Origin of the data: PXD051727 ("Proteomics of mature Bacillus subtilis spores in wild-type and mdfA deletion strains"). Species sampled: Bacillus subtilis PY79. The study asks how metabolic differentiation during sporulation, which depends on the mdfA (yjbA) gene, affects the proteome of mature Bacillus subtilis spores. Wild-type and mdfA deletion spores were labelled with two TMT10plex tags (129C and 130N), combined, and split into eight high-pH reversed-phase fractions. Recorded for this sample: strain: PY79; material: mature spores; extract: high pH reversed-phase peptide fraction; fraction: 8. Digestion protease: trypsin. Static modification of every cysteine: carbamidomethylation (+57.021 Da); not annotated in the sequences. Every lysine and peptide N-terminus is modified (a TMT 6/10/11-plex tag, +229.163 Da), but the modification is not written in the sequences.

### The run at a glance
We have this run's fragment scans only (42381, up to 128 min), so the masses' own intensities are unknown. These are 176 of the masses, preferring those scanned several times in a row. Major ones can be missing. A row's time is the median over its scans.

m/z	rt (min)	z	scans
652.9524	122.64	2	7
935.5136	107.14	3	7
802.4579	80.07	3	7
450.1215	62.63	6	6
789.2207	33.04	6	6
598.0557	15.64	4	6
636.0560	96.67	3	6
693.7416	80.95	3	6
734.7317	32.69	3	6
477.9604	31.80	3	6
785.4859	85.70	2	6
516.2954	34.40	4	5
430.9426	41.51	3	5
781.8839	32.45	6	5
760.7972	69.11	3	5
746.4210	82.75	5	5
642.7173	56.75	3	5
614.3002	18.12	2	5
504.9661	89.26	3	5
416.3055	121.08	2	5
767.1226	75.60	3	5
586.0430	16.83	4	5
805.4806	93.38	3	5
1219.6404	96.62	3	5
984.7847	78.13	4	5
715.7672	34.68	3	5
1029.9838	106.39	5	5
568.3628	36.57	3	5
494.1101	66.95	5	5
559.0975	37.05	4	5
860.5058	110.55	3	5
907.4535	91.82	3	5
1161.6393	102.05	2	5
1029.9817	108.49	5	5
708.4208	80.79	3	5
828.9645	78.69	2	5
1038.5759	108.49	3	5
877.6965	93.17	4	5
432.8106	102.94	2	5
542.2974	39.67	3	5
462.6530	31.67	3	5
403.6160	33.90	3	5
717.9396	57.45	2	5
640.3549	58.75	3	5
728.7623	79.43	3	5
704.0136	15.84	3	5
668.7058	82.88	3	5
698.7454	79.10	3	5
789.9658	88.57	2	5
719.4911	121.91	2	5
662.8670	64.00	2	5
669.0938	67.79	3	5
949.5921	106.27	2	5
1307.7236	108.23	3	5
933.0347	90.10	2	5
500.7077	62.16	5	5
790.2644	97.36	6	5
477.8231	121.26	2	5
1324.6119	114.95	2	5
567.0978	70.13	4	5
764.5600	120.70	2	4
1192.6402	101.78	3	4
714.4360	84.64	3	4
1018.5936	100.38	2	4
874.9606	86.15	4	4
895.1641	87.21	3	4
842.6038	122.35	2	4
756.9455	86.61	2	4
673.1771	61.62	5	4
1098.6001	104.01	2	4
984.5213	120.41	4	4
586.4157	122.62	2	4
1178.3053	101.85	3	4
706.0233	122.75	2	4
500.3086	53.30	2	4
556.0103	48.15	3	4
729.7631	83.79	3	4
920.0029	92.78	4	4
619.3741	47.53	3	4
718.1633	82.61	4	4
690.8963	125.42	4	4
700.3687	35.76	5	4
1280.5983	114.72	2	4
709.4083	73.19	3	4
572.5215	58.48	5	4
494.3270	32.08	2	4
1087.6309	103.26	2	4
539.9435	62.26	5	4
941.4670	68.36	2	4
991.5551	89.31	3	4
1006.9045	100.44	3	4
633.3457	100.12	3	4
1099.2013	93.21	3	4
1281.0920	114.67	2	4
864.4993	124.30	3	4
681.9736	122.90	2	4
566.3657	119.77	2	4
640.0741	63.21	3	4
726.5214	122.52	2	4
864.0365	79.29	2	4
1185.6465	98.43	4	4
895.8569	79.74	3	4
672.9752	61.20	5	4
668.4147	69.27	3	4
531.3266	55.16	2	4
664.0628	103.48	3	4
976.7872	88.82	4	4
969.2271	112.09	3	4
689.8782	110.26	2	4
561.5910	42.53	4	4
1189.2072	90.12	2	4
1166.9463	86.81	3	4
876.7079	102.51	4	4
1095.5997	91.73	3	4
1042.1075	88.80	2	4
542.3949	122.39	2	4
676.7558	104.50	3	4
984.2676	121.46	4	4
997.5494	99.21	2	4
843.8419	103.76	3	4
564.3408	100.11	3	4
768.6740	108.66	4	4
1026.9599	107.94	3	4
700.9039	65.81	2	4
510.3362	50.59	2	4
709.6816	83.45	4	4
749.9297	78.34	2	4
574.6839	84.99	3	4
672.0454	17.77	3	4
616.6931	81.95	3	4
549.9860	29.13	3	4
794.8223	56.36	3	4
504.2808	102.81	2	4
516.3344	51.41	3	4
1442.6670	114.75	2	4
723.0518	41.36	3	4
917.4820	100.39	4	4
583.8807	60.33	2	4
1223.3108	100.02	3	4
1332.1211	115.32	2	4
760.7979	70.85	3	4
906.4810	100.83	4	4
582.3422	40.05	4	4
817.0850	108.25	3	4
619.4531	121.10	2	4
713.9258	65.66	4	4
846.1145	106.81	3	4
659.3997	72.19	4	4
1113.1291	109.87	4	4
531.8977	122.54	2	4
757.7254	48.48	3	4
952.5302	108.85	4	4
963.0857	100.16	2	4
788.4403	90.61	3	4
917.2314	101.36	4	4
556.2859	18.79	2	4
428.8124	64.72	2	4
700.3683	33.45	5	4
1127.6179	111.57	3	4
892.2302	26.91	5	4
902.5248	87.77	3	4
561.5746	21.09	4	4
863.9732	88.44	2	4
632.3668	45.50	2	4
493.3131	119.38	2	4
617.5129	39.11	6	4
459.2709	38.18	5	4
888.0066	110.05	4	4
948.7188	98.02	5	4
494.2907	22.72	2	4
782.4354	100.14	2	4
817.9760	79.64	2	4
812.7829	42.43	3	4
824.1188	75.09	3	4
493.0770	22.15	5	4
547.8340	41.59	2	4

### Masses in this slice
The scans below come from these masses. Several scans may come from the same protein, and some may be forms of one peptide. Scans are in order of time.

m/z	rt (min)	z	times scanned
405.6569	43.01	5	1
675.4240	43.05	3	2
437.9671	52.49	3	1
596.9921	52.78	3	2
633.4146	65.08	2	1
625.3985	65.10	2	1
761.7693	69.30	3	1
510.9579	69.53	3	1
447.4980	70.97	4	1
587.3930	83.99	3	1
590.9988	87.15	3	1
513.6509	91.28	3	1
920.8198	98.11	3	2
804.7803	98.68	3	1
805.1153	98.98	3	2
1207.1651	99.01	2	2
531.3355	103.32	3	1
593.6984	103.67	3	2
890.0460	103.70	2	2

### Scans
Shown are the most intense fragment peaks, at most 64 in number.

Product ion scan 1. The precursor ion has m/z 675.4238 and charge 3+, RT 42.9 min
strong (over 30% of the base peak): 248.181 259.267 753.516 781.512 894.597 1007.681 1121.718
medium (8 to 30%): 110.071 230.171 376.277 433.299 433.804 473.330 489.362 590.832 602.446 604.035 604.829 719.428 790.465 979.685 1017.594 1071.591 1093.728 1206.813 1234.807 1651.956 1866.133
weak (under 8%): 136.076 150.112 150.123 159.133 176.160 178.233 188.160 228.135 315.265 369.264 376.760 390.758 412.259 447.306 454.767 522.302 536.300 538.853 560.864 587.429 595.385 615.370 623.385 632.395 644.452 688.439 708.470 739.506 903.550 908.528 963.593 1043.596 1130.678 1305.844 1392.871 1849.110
Identified fragments:
m/z 110.071: immonium H
m/z 228.135: internal IN
m/z 230.171: tag ion
m/z 376.277: y1
m/z 412.259: internal INIA
m/z 433.299: y2
m/z 587.429: b1
m/z 615.370: y4-NH3
m/z 632.395: y4
m/z 644.452: b2
m/z 719.428: y5
m/z 753.516: a3
m/z 781.512: b3
m/z 790.465: y6
m/z 894.597: b4
m/z 903.550: y7
m/z 979.685: a5
m/z 1007.681: b5
m/z 1017.594: y8
m/z 1093.728: a6
m/z 1121.718: b6
m/z 1130.678: y9
m/z 1206.813: a7
m/z 1234.807: b7
m/z 1305.844: b8
m/z 1392.871: b9
Top hit: KGHIINIASQAGK
Estimated confidence: 0.99
From: Uncharacterized oxidoreductase YqjQ (yqjQ, P54554)

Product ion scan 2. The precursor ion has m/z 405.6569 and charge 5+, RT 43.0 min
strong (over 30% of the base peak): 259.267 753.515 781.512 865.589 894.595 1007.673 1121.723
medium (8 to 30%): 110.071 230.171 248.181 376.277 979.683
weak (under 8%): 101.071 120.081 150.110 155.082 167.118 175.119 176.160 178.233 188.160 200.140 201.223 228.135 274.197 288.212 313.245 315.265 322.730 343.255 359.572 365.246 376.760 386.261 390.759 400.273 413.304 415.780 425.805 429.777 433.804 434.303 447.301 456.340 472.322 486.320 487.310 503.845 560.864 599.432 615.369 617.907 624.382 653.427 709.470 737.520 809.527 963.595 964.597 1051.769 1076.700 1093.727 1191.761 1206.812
The same neutral mass as scan 1, in a different charge state and at about the same time. Shared peaks include that scan's b3, b4, b5, b6 and y1.
Identified fragments:
m/z 101.071: immonium Q
m/z 110.071: immonium H
m/z 200.140: internal IN-CO
m/z 228.135: internal IN
m/z 230.171: tag ion
m/z 322.730: b2++
m/z 376.277: y1
m/z 487.310: y3-NH3
m/z 615.369: y4-NH3
m/z 617.907: b7++
m/z 653.427: b8++
m/z 753.515: a3
m/z 781.512: b3
m/z 894.595: b4
m/z 979.683: a5
m/z 1007.673: b5
m/z 1093.727: a6
m/z 1121.723: b6
Top hit: KGHIINIASQAGK
Estimated confidence: 0.99
From: Uncharacterized oxidoreductase YqjQ (yqjQ, P54554)

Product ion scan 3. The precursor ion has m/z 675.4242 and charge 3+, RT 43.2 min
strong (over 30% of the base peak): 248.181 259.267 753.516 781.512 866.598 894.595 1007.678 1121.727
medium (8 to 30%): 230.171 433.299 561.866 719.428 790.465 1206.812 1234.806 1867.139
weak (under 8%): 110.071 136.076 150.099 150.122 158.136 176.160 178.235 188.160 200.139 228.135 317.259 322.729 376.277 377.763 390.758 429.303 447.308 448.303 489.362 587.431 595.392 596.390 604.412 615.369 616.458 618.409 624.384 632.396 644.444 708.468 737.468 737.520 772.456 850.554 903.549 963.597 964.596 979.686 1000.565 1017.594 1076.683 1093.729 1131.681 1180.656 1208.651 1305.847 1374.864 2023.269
Same precursor as scan 1 and at about the same time. Recurring here: scan 1's b8, y1, y2, y4, y5, y6, y7 and y8.
Identified fragments:
m/z 110.071: immonium H
m/z 200.139: internal IN-CO
m/z 228.135: internal IN
m/z 230.171: tag ion
m/z 322.729: b2++
m/z 376.277: y1
m/z 433.299: y2
m/z 587.431: b1
m/z 615.369: y4-NH3
m/z 616.458: a2
m/z 632.396: y4
m/z 719.428: y5
m/z 753.516: a3
m/z 772.456: y6-H2O
m/z 781.512: b3
m/z 790.465: y6
m/z 866.598: a4
m/z 894.595: b4
m/z 903.549: y7
m/z 979.686: a5
m/z 1000.565: y8-NH3
m/z 1007.678: b5
m/z 1017.594: y8
m/z 1093.729: a6
m/z 1121.727: b6
m/z 1206.812: a7
m/z 1234.806: b7
m/z 1305.847: b8
m/z 1374.864: b9-H2O
Top hit: KGHIINIASQAGK
Estimated confidence: 0.99
From: Uncharacterized oxidoreductase YqjQ (yqjQ, P54554)

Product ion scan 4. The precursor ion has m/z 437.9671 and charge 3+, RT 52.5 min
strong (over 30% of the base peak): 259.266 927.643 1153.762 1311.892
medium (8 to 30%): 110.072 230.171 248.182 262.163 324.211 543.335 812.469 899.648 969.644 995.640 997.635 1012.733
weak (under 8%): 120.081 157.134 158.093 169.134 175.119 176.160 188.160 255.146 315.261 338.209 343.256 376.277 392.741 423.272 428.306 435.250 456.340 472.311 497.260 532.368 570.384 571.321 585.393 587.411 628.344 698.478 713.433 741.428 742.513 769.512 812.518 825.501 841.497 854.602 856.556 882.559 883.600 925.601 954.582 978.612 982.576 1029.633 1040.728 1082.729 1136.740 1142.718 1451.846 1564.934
Identified fragments:
m/z 158.093: y1-NH3
m/z 175.119: y1
m/z 230.171: tag ion
m/z 255.146: y2-NH3
m/z 315.261: a1
m/z 343.256: b1
m/z 456.340: b2
m/z 570.384: b3
m/z 742.513: y4
m/z 856.556: y5
m/z 899.648: a4
m/z 927.643: b4
m/z 969.644: y6
m/z 1012.733: a5
m/z 1040.728: b5
m/z 1311.892: p
Top hit: LLNKIPR
Estimated confidence: 0.99
From: DNA integrity scanning protein DisA (disA, P37573)

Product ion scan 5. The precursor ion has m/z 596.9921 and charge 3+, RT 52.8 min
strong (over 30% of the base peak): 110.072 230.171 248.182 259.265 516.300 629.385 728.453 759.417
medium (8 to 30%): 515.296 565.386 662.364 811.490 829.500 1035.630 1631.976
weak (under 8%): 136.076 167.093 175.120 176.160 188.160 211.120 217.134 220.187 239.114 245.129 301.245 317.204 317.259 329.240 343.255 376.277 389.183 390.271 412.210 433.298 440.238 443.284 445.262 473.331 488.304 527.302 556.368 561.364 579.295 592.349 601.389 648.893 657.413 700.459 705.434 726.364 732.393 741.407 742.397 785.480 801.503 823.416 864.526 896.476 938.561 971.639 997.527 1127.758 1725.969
Identified fragments:
m/z 110.072: immonium H
m/z 175.120: y1
m/z 230.171: tag ion
m/z 317.204: b1
m/z 389.183: internal PFGS
m/z 412.210: y7++
m/z 445.262: b3
m/z 488.304: a4
m/z 515.296: y5-CH4SO
m/z 516.300: b4
m/z 579.295: y5
m/z 601.389: a5
m/z 629.385: b5
m/z 662.364: y6-CH4SO
m/z 700.459: a6
m/z 726.364: y6
m/z 728.453: b6
m/z 759.417: y7-CH4SO
m/z 801.503: a7
m/z 811.490: b7-H2O
m/z 823.416: y7
m/z 829.500: b7
m/z 896.476: y8-CH4SO
m/z 997.527: y9-CH4SO
Top hit: SAGALVTHPFGSIM(ox)R
Estimated confidence: 0.99
From: Putative carbonic anhydrase YtiB (ytiB, O34872)

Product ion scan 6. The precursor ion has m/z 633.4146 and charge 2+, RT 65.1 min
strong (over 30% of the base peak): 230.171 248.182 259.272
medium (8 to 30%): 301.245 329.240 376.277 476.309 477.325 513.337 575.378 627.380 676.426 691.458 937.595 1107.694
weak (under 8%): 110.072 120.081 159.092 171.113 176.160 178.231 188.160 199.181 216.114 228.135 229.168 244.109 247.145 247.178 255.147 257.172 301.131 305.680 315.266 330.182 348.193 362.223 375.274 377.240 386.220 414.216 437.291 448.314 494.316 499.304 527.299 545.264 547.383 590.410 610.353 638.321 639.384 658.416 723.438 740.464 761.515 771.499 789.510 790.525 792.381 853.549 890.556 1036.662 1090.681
Identified fragments:
m/z 120.081: immonium F
m/z 230.171: tag ion
m/z 301.245: a1
m/z 329.240: b1
m/z 330.182: internal FVT-H2O
m/z 348.193: internal FVT
m/z 376.277: y1
m/z 448.314: a2
m/z 476.309: b2
m/z 477.325: y2
m/z 547.383: a3
m/z 575.378: b3
m/z 590.410: y3
m/z 658.416: b4-H2O
m/z 676.426: b4
m/z 691.458: y4
m/z 761.515: a5
m/z 771.499: b5-H2O
m/z 789.510: b5
m/z 790.525: y5
m/z 890.556: b6
m/z 937.595: y6
Top hit: VFVTITK
Estimated confidence: 0.99
From: Uncharacterized protein YwpF (ywpF, P94588)

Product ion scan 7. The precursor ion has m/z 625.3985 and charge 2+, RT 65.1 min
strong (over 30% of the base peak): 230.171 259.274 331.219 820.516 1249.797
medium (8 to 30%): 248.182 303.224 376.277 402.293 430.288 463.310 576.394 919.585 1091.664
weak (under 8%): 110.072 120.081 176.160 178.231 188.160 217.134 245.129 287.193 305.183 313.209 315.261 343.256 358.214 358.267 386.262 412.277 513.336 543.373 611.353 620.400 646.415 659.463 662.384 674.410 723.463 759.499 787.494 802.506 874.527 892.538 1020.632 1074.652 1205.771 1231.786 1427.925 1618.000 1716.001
Identified fragments:
m/z 120.081: immonium F
m/z 217.134: internal PF-CO
m/z 230.171: tag ion
m/z 245.129: internal PF
m/z 303.224: a1
m/z 331.219: b1
m/z 358.214: internal PFL
m/z 358.267: y1-H2O
m/z 376.277: y1
m/z 402.293: a2
m/z 412.277: b2-H2O
m/z 430.288: b2
m/z 463.310: y2
m/z 576.394: y3
m/z 646.415: a4
m/z 674.410: b4
m/z 723.463: y4
m/z 759.499: a5
m/z 787.494: b5
m/z 802.506: y5-H2O
m/z 820.516: y5
m/z 874.527: b6
m/z 919.585: y6
m/z 1249.797: p
Top hit: TVPFLSK
Estimated confidence: 0.99
From: Carbamoyl phosphate synthase pyrimidine-specific large chain (pyrAB, P25994)

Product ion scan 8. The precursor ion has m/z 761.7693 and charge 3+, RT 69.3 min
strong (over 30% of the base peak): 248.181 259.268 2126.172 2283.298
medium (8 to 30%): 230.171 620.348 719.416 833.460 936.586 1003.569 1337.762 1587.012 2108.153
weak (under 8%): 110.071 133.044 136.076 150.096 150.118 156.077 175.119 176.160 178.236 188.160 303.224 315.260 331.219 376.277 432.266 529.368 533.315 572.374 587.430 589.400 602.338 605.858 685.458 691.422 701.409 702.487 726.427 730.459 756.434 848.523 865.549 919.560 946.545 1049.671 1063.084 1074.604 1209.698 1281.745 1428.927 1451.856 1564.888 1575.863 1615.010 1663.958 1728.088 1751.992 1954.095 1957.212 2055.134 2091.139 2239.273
Identified fragments:
m/z 133.044: immonium C(cam)
m/z 136.076: immonium Y
m/z 175.119: y1
m/z 230.171: tag ion
m/z 303.224: a1
m/z 331.219: b1
m/z 432.266: b2
m/z 533.315: b3
m/z 572.374: y3-NH3
m/z 589.400: y3
m/z 602.338: b4-H2O
m/z 620.348: b4
m/z 685.458: y4-NH3
m/z 691.422: a5
m/z 701.409: b5-H2O
m/z 702.487: y4
m/z 719.416: b5
m/z 833.460: b6
m/z 848.523: y5-NH3
m/z 865.549: y5
m/z 919.560: y6-NH3
m/z 936.586: y6
m/z 946.545: b7
m/z 1003.569: b8
m/z 1049.671: y7
m/z 1074.604: b9
m/z 1209.698: y8
m/z 1337.762: y10
m/z 1564.888: y12
m/z 1663.958: y13
m/z 2283.298: p
Top hit: TTTSVNLGACLAYIGKR
Estimated confidence: 0.99
From: Sporulation initiation inhibitor protein Soj (soj, P37522)

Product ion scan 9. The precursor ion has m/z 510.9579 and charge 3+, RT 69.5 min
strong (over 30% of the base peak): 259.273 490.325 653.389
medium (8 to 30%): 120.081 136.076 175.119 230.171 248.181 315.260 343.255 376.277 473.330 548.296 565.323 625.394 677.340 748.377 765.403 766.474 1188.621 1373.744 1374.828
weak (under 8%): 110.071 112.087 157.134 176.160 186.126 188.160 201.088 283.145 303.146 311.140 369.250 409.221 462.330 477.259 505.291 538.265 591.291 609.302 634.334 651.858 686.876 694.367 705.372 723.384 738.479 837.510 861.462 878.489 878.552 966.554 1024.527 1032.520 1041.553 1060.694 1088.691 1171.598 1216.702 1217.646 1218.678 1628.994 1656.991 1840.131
Identified fragments:
m/z 112.087: immonium R-NH3
m/z 120.081: immonium F
m/z 136.076: immonium Y
m/z 175.119: y1
m/z 201.088: internal AE
m/z 230.171: tag ion
m/z 283.145: internal FY-CO
m/z 311.140: internal FY
m/z 315.260: a1
m/z 343.255: b1
m/z 462.330: a2
m/z 477.259: y3-NH3
m/z 490.325: b2
m/z 505.291: p-NH3+++
m/z 548.296: y4-NH3
m/z 565.323: y4
m/z 625.394: a3
m/z 653.389: b3
m/z 677.340: y5-NH3
m/z 694.367: y5
m/z 738.479: a4
m/z 748.377: y6-NH3
m/z 765.403: y6
m/z 766.474: b4
m/z 837.510: b5
m/z 861.462: y7-NH3
m/z 878.489: y7
m/z 966.554: b6
m/z 1024.527: y8-NH3
m/z 1041.553: y8
m/z 1171.598: y9-NH3
m/z 1188.621: y9
Top hit: LFYLAEAYRR
Estimated confidence: 0.99
From: Carbamoyl phosphate synthase pyrimidine-specific large chain (pyrAB, P25994)

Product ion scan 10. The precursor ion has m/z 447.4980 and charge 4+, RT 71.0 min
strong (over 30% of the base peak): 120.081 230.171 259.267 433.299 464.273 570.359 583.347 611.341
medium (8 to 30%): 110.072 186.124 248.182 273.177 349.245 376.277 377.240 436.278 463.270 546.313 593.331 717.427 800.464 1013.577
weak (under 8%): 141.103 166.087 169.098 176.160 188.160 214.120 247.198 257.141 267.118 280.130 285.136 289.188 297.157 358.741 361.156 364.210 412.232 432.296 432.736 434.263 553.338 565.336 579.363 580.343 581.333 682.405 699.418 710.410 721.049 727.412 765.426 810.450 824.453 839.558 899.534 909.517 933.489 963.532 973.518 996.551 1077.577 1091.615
Identified fragments:
m/z 110.072: immonium H
m/z 120.081: immonium F
m/z 186.124: internal VN-CO
m/z 214.120: internal VN
m/z 230.171: tag ion
m/z 257.141: internal FH-CO
m/z 285.136: internal FH
m/z 349.245: a1
m/z 361.156: internal NVM(ox)
m/z 376.277: y1
m/z 377.240: b1
m/z 432.736: y5++
m/z 433.299: y2
m/z 436.278: a2
m/z 464.273: b2
m/z 570.359: y3
m/z 583.347: a3
m/z 593.331: b3-H2O
m/z 611.341: b3
m/z 699.418: y4-H2O
m/z 710.410: b4
m/z 717.427: y4
m/z 800.464: y5-CH4SO
m/z 824.453: b5
m/z 899.534: y6-CH4SO
m/z 963.532: y6
m/z 1013.577: y7-CH4SO
m/z 1077.577: y7
Top hit: FSFVNVM(ox)FHGK
Estimated confidence: 0.99
From: Disulfide bond formation protein D (bdbD, O32218)

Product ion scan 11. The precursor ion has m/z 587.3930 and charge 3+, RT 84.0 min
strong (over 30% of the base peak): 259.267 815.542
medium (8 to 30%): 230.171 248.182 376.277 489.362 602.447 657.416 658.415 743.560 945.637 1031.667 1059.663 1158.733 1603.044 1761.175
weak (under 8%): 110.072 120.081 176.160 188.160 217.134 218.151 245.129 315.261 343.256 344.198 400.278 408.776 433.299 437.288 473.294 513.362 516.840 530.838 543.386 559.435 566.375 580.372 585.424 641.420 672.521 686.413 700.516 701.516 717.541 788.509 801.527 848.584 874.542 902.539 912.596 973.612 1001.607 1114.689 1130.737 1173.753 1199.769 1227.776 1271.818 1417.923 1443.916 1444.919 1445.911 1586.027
Identified fragments:
m/z 120.081: immonium F
m/z 217.134: internal PF-CO
m/z 230.171: tag ion
m/z 245.129: internal PF
m/z 315.261: a1
m/z 343.256: b1
m/z 344.198: internal PFV
m/z 376.277: y1
m/z 473.294: internal KD
m/z 489.362: y2
m/z 530.838: y7++
m/z 585.424: y3-NH3
m/z 602.447: y3
m/z 672.521: a2
m/z 700.516: b2
m/z 701.516: y4
m/z 815.542: b3
m/z 848.584: y5
m/z 912.596: b4
m/z 945.637: y6
m/z 1031.667: a5
m/z 1059.663: b5
m/z 1130.737: a6
m/z 1158.733: b6
m/z 1271.818: b7
m/z 1417.923: y8
Top hit: IKDPFVLLK
Estimated confidence: 0.99
From: DNA integrity scanning protein DisA (disA, P37573)

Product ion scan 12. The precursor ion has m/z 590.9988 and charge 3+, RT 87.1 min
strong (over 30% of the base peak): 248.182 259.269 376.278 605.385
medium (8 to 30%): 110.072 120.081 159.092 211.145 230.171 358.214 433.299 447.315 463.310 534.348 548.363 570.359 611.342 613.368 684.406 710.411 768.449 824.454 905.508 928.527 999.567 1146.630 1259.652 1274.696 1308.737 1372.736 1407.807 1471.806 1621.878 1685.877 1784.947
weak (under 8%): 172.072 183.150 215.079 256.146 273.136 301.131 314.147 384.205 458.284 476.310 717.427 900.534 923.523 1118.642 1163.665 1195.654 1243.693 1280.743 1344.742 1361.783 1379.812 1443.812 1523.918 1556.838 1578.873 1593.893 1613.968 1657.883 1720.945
Compared with scan 10, this peptide measures about 15.99 Da lighter. The peaks in common include that scan's b3, b4, b5, y1, y2, y3 and y4.
Identified fragments:
m/z 110.072: immonium H
m/z 120.081: immonium F
m/z 230.171: tag ion
m/z 376.278: y1
m/z 433.299: y2
m/z 570.359: y3
m/z 611.342: b3
m/z 710.411: b4
m/z 717.427: y4
m/z 824.454: b5
m/z 905.508: b6-H2O
m/z 923.523: b6
Top hit: FSFVNVMFHGK
Estimated confidence: 0.99
From: Disulfide bond formation protein D (bdbD, O32218)
Probably mixed in: VFHAPFAFQQLGLQTAK, 4+, precursor 591.09. Ions: y2 447.315, b2 476.310, y3 548.363, b3 613.368, b4 684.406, b6 928.527, b7 999.567, b8 1146.630, b9 1274.696

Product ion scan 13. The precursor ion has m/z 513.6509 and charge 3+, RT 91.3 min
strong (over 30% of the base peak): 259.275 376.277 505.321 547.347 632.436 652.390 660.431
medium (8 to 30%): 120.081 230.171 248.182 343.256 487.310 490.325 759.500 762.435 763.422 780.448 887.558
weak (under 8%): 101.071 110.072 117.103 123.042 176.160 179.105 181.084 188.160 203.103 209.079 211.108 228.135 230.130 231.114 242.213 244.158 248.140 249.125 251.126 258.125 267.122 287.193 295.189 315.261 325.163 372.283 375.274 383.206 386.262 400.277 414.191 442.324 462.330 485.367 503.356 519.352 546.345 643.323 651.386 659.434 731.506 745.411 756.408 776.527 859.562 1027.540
Identified fragments:
m/z 101.071: immonium Q
m/z 120.081: immonium F
m/z 228.135: internal VQ
m/z 230.171: tag ion
m/z 244.158: y2-H2O++
m/z 315.261: a1
m/z 343.256: b1
m/z 376.277: y1
m/z 462.330: a2
m/z 487.310: y2-H2O
m/z 490.325: b2
m/z 505.321: y2
m/z 519.352: a3
m/z 547.347: b3
m/z 632.436: a4
m/z 652.390: y3
m/z 660.431: b4
m/z 731.506: a5
m/z 759.500: b5
m/z 762.435: y4-H2O
m/z 763.422: y4-NH3
m/z 780.448: y4
m/z 859.562: a6
m/z 887.558: b6
Top hit: LFGIVQFEK
Estimated confidence: 0.99
From: Carbamoyl phosphate synthase pyrimidine-specific large chain (pyrAB, P25994)

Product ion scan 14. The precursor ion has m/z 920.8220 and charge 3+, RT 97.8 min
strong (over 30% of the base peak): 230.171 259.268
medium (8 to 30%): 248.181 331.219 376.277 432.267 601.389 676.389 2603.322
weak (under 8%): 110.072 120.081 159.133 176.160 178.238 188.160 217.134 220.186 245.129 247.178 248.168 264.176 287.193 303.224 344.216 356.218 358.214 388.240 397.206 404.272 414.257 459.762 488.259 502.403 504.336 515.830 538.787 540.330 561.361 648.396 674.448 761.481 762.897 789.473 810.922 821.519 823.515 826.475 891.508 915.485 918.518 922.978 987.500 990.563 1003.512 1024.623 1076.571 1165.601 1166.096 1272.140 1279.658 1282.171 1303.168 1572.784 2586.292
Identified fragments: none made
Top hit: no confident match

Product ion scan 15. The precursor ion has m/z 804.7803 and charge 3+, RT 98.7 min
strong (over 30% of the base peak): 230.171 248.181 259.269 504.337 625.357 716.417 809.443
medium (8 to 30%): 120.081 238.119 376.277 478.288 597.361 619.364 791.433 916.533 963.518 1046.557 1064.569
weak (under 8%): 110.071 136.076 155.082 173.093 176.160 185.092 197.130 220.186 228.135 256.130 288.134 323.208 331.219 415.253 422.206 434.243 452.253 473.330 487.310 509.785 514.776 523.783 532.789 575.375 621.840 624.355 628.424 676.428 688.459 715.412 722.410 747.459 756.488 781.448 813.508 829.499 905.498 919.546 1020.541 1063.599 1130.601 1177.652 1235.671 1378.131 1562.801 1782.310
Identified fragments:
m/z 120.081: immonium F
m/z 155.082: internal PG
m/z 173.093: internal TA
m/z 185.092: internal PS
m/z 230.171: tag ion
m/z 238.119: internal PGT-H2O
m/z 256.130: internal PGT
m/z 331.219: b1
m/z 376.277: y1
m/z 415.253: y5++
m/z 478.288: b2
m/z 487.310: y2-NH3
m/z 504.337: y2
m/z 597.361: a3
m/z 619.364: y3
m/z 625.357: b3
m/z 716.417: y4
m/z 722.410: b4
m/z 781.448: a5
m/z 791.433: b5-H2O
m/z 809.443: b5
m/z 829.499: y5
m/z 916.533: y6
m/z 963.518: b7
m/z 1046.557: b8-H2O
m/z 1063.599: y7
m/z 1064.569: b8
m/z 1177.652: b9
Top hit: TFFPSPGTITAFSLPDQK
Estimated confidence: 0.99
From: Biotin carboxylase 2 (accC2, O34544)

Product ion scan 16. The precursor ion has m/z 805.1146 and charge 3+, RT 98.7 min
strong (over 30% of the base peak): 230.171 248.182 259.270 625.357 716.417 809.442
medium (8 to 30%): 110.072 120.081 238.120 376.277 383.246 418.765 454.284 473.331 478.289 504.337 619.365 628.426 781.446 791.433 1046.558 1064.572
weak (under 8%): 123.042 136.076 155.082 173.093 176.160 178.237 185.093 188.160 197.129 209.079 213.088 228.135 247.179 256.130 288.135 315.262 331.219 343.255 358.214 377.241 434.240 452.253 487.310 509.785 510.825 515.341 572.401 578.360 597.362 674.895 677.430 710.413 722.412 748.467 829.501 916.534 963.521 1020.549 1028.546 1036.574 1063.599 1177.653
Identified fragments:
m/z 120.081: immonium F
m/z 155.082: internal PG
m/z 173.093: internal TA
m/z 185.093: internal PS
m/z 213.088: internal PD
m/z 230.171: tag ion
m/z 238.120: internal PGT-H2O
m/z 256.130: internal PGT
m/z 331.219: b1
m/z 376.277: y1
m/z 478.289: b2
m/z 487.310: y2-NH3
m/z 504.337: y2
m/z 597.362: a3
m/z 619.365: y3
m/z 625.357: b3
m/z 674.895: y10++
m/z 716.417: y4
m/z 722.412: b4
m/z 781.446: a5
m/z 791.433: b5-H2O
m/z 809.442: b5
m/z 829.501: y5
m/z 916.534: y6
m/z 963.521: b7
m/z 1036.574: a8
m/z 1046.558: b8-H2O
m/z 1063.599: y7
m/z 1064.572: b8
m/z 1177.653: b9
Top hit: TFFPSPGTITAFSLPDQK selected as M+1
Estimated confidence: 0.99
From: Biotin carboxylase 2 (accC2, O34544)

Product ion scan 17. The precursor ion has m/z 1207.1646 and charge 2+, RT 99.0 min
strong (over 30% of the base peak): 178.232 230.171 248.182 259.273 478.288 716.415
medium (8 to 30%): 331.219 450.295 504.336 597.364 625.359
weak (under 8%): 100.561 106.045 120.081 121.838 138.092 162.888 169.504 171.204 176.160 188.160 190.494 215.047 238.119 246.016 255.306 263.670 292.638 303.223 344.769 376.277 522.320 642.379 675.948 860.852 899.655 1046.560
Identified fragments:
m/z 120.081: immonium F
m/z 230.171: tag ion
m/z 303.223: a1
m/z 331.219: b1
m/z 376.277: y1
m/z 450.295: a2
m/z 478.288: b2
m/z 504.336: y2
m/z 597.364: a3
m/z 625.359: b3
m/z 716.415: y4
m/z 1046.560: b8-H2O
Top hit: TFFPSPGTITAFSLPDQK selected as M+1
Estimated confidence: 0.85
From: Biotin carboxylase 2 (accC2, O34544)

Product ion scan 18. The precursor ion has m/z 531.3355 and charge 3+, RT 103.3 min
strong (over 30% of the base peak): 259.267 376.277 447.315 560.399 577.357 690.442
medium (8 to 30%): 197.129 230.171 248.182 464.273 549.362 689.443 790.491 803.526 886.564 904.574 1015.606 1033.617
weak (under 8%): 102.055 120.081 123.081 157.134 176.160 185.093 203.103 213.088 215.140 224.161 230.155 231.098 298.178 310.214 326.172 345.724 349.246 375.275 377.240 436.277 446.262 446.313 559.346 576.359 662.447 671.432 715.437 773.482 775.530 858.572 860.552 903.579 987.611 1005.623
Identified fragments: none made
Top hit: no reliable match
Some peaks fit a peptide that may have been co-isolated: FSLLLTEIAK, 3+, precursor 531.67. Ions: y1 376.277, y2 447.315, b2 464.273, y3 560.399, b3 577.357, y4 689.443, b4 690.442, y5 790.491, b5 803.526, b6 904.574, b7 1033.617

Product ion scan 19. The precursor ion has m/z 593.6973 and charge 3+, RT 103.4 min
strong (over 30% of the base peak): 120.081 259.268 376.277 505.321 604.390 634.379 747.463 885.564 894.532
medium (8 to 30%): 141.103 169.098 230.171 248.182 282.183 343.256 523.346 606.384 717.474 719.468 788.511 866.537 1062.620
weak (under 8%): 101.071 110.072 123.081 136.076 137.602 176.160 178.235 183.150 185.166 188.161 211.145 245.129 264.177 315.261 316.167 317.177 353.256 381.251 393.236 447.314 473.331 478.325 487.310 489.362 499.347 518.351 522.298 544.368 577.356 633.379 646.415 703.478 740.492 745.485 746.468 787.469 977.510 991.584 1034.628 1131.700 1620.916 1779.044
Identified fragments:
m/z 101.071: immonium Q
m/z 120.081: immonium F
m/z 136.076: immonium Y
m/z 141.103: internal PA-CO
m/z 169.098: internal PA
m/z 230.171: tag ion
m/z 245.129: internal FP
m/z 282.183: internal PAL
m/z 315.261: a1
m/z 316.167: internal FPA
m/z 343.256: b1
m/z 376.277: y1
m/z 381.251: internal PALV
m/z 478.325: a2
m/z 487.310: y2-H2O
m/z 505.321: y2
m/z 604.390: y3
m/z 606.384: a3
m/z 634.379: b3
m/z 717.474: y4
m/z 719.468: a4
m/z 747.463: b4
m/z 788.511: y5
m/z 866.537: a5
m/z 885.564: y6
m/z 894.532: b5
m/z 991.584: b6
m/z 1034.628: a7
m/z 1062.620: b7
Top hit: LYQLFPALVEK
Estimated confidence: 0.99
From: Uncharacterized oxidoreductase YqjQ (yqjQ, P54554)

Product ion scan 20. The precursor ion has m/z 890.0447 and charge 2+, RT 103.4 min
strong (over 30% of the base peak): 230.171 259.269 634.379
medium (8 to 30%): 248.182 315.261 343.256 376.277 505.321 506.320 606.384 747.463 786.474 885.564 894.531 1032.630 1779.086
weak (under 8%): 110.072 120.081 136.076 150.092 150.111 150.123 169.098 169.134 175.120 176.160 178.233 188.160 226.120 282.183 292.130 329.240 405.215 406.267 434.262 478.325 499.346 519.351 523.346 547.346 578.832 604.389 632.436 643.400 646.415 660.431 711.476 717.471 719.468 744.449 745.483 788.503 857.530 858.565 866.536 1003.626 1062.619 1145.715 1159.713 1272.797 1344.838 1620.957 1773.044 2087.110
Same neutral mass as scan 19, in a different charge state and at about the same time. Shared peaks include scan 19's b5, b7, y1, y2, y3, y4, y5 and y6.
Identified fragments:
m/z 120.081: immonium F
m/z 136.076: immonium Y
m/z 169.098: internal PA
m/z 230.171: tag ion
m/z 282.183: internal PAL
m/z 292.130: internal YQ
m/z 315.261: a1
m/z 343.256: b1
m/z 376.277: y1
m/z 405.215: internal YQL
m/z 478.325: a2
m/z 505.321: y2
m/z 506.320: b2
m/z 604.389: y3
m/z 606.384: a3
m/z 634.379: b3
m/z 717.471: y4
m/z 719.468: a4
m/z 747.463: b4
m/z 788.503: y5
m/z 866.536: a5
m/z 885.564: y6
m/z 894.531: b5
m/z 1032.630: y7
m/z 1062.619: b7
m/z 1145.715: y8
m/z 1779.086: p
Top hit: LYQLFPALVEK
Estimated confidence: 0.99
From: Uncharacterized oxidoreductase YqjQ (yqjQ, P54554)

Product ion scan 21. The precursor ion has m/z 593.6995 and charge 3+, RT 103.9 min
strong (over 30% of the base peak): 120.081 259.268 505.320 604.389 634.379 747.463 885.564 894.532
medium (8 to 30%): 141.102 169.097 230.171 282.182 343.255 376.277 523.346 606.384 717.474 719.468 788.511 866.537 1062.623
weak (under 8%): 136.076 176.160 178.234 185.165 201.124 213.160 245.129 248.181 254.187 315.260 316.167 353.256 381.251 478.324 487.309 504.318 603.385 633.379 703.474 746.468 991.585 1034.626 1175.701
Same neutral mass as scan 20, in a different charge state and at about the same time. Shared peaks include that scan's b5, b7, y1, y2, y3, y4, y5 and y6.
Identified fragments:
m/z 120.081: immonium F
m/z 136.076: immonium Y
m/z 141.102: internal PA-CO
m/z 169.097: internal PA
m/z 185.165: internal LV-CO
m/z 213.160: internal LV
m/z 230.171: tag ion
m/z 245.129: internal FP
m/z 282.182: internal PAL
m/z 315.260: a1
m/z 316.167: internal FPA
m/z 343.255: b1
m/z 376.277: y1
m/z 381.251: internal PALV
m/z 478.324: a2
m/z 487.309: y2-H2O
m/z 505.320: y2
m/z 604.389: y3
m/z 606.384: a3
m/z 634.379: b3
m/z 717.474: y4
m/z 719.468: a4
m/z 747.463: b4
m/z 788.511: y5
m/z 866.537: a5
m/z 885.564: y6
m/z 894.532: b5
m/z 991.585: b6
m/z 1034.626: a7
m/z 1062.623: b7
m/z 1175.701: b8
Top hit: LYQLFPALVEK
Estimated confidence: 0.99
From: Uncharacterized oxidoreductase YqjQ (yqjQ, P54554)

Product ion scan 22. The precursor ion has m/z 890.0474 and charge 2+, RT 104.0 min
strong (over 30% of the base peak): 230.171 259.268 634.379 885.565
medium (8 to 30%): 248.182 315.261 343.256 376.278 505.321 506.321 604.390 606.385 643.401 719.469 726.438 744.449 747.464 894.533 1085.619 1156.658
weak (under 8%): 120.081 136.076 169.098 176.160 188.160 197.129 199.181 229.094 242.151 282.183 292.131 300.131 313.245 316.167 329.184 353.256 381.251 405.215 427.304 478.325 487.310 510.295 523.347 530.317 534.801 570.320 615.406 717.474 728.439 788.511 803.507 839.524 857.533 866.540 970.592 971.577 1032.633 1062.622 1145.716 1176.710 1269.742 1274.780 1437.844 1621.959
Same neutral mass as scan 21, at another charge and at about the same time. Recurring here: scan 21's b5, b7, y1, y2, y3, y4, y5 and y6.
Identified fragments:
m/z 120.081: immonium F
m/z 136.076: immonium Y
m/z 169.098: internal PA
m/z 230.171: tag ion
m/z 242.151: internal QL
m/z 282.183: internal PAL
m/z 292.131: internal YQ
m/z 315.261: a1
m/z 316.167: internal FPA
m/z 343.256: b1
m/z 376.278: y1
m/z 381.251: internal PALV
m/z 405.215: internal YQL
m/z 478.325: a2
m/z 487.310: y2-H2O
m/z 505.321: y2
m/z 506.321: b2
m/z 510.295: internal PALVE
m/z 604.390: y3
m/z 606.385: a3
m/z 634.379: b3
m/z 717.474: y4
m/z 719.469: a4
m/z 747.464: b4
m/z 788.511: y5
m/z 866.540: a5
m/z 885.565: y6
m/z 894.533: b5
m/z 1032.633: y7
m/z 1062.622: b7
m/z 1145.716: y8
m/z 1274.780: b9
Top hit: LYQLFPALVEK
Estimated confidence: 0.99
From: Uncharacterized oxidoreductase YqjQ (yqjQ, P54554)

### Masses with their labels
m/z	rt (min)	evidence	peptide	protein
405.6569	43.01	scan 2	KGHIINIASQAGK	yqjQ
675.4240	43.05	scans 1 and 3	KGHIINIASQAGK	yqjQ
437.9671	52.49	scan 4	LLNKIPR	disA
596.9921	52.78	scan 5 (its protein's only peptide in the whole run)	SAGALVTHPFGSIM(ox)R	ytiB (rests on one peptide)
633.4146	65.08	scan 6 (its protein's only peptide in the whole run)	VFVTITK	ywpF (rests on one peptide)
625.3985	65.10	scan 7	TVPFLSK	pyrAB
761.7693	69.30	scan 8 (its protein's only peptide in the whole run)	TTTSVNLGACLAYIGKR	soj (rests on one peptide)
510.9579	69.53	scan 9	LFYLAEAYRR	pyrAB
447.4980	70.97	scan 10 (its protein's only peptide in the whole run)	FSFVNVM(ox)FHGK	bdbD (rests on one peptide)
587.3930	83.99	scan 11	IKDPFVLLK	disA
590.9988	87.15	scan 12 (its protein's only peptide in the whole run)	FSFVNVMFHGK	bdbD (rests on one peptide)
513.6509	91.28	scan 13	LFGIVQFEK	pyrAB
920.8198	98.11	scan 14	not assigned	-
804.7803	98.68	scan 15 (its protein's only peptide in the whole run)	TFFPSPGTITAFSLPDQK	accC2 (rests on one peptide)
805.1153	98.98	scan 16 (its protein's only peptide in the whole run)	TFFPSPGTITAFSLPDQK selected as M+1	accC2 (rests on one peptide)
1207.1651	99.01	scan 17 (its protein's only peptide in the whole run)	TFFPSPGTITAFSLPDQK selected as M+1	accC2 (rests on one peptide)
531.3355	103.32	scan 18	not assigned	-
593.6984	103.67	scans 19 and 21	LYQLFPALVEK	yqjQ
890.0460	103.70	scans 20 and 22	LYQLFPALVEK	yqjQ

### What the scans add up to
- Scans 1, 2, 3, 19, 20, 21 and 22: 2 peptides of Uncharacterized oxidoreductase YqjQ (yqjQ, P54554). These scans cover residues 131-143 and 240-250 of its 259 residues.
- Scans 4 and 11: 2 peptides of DNA integrity scanning protein DisA (disA, P37573). These scans cover residues 249-257 and 296-302 of its 360 residues.
- Scans 7, 9 and 13: 3 peptides of Carbamoyl phosphate synthase pyrimidine-specific large chain (pyrAB, P25994). These scans cover residues 432-441, 462-470 and 840-846 of its 1071 residues.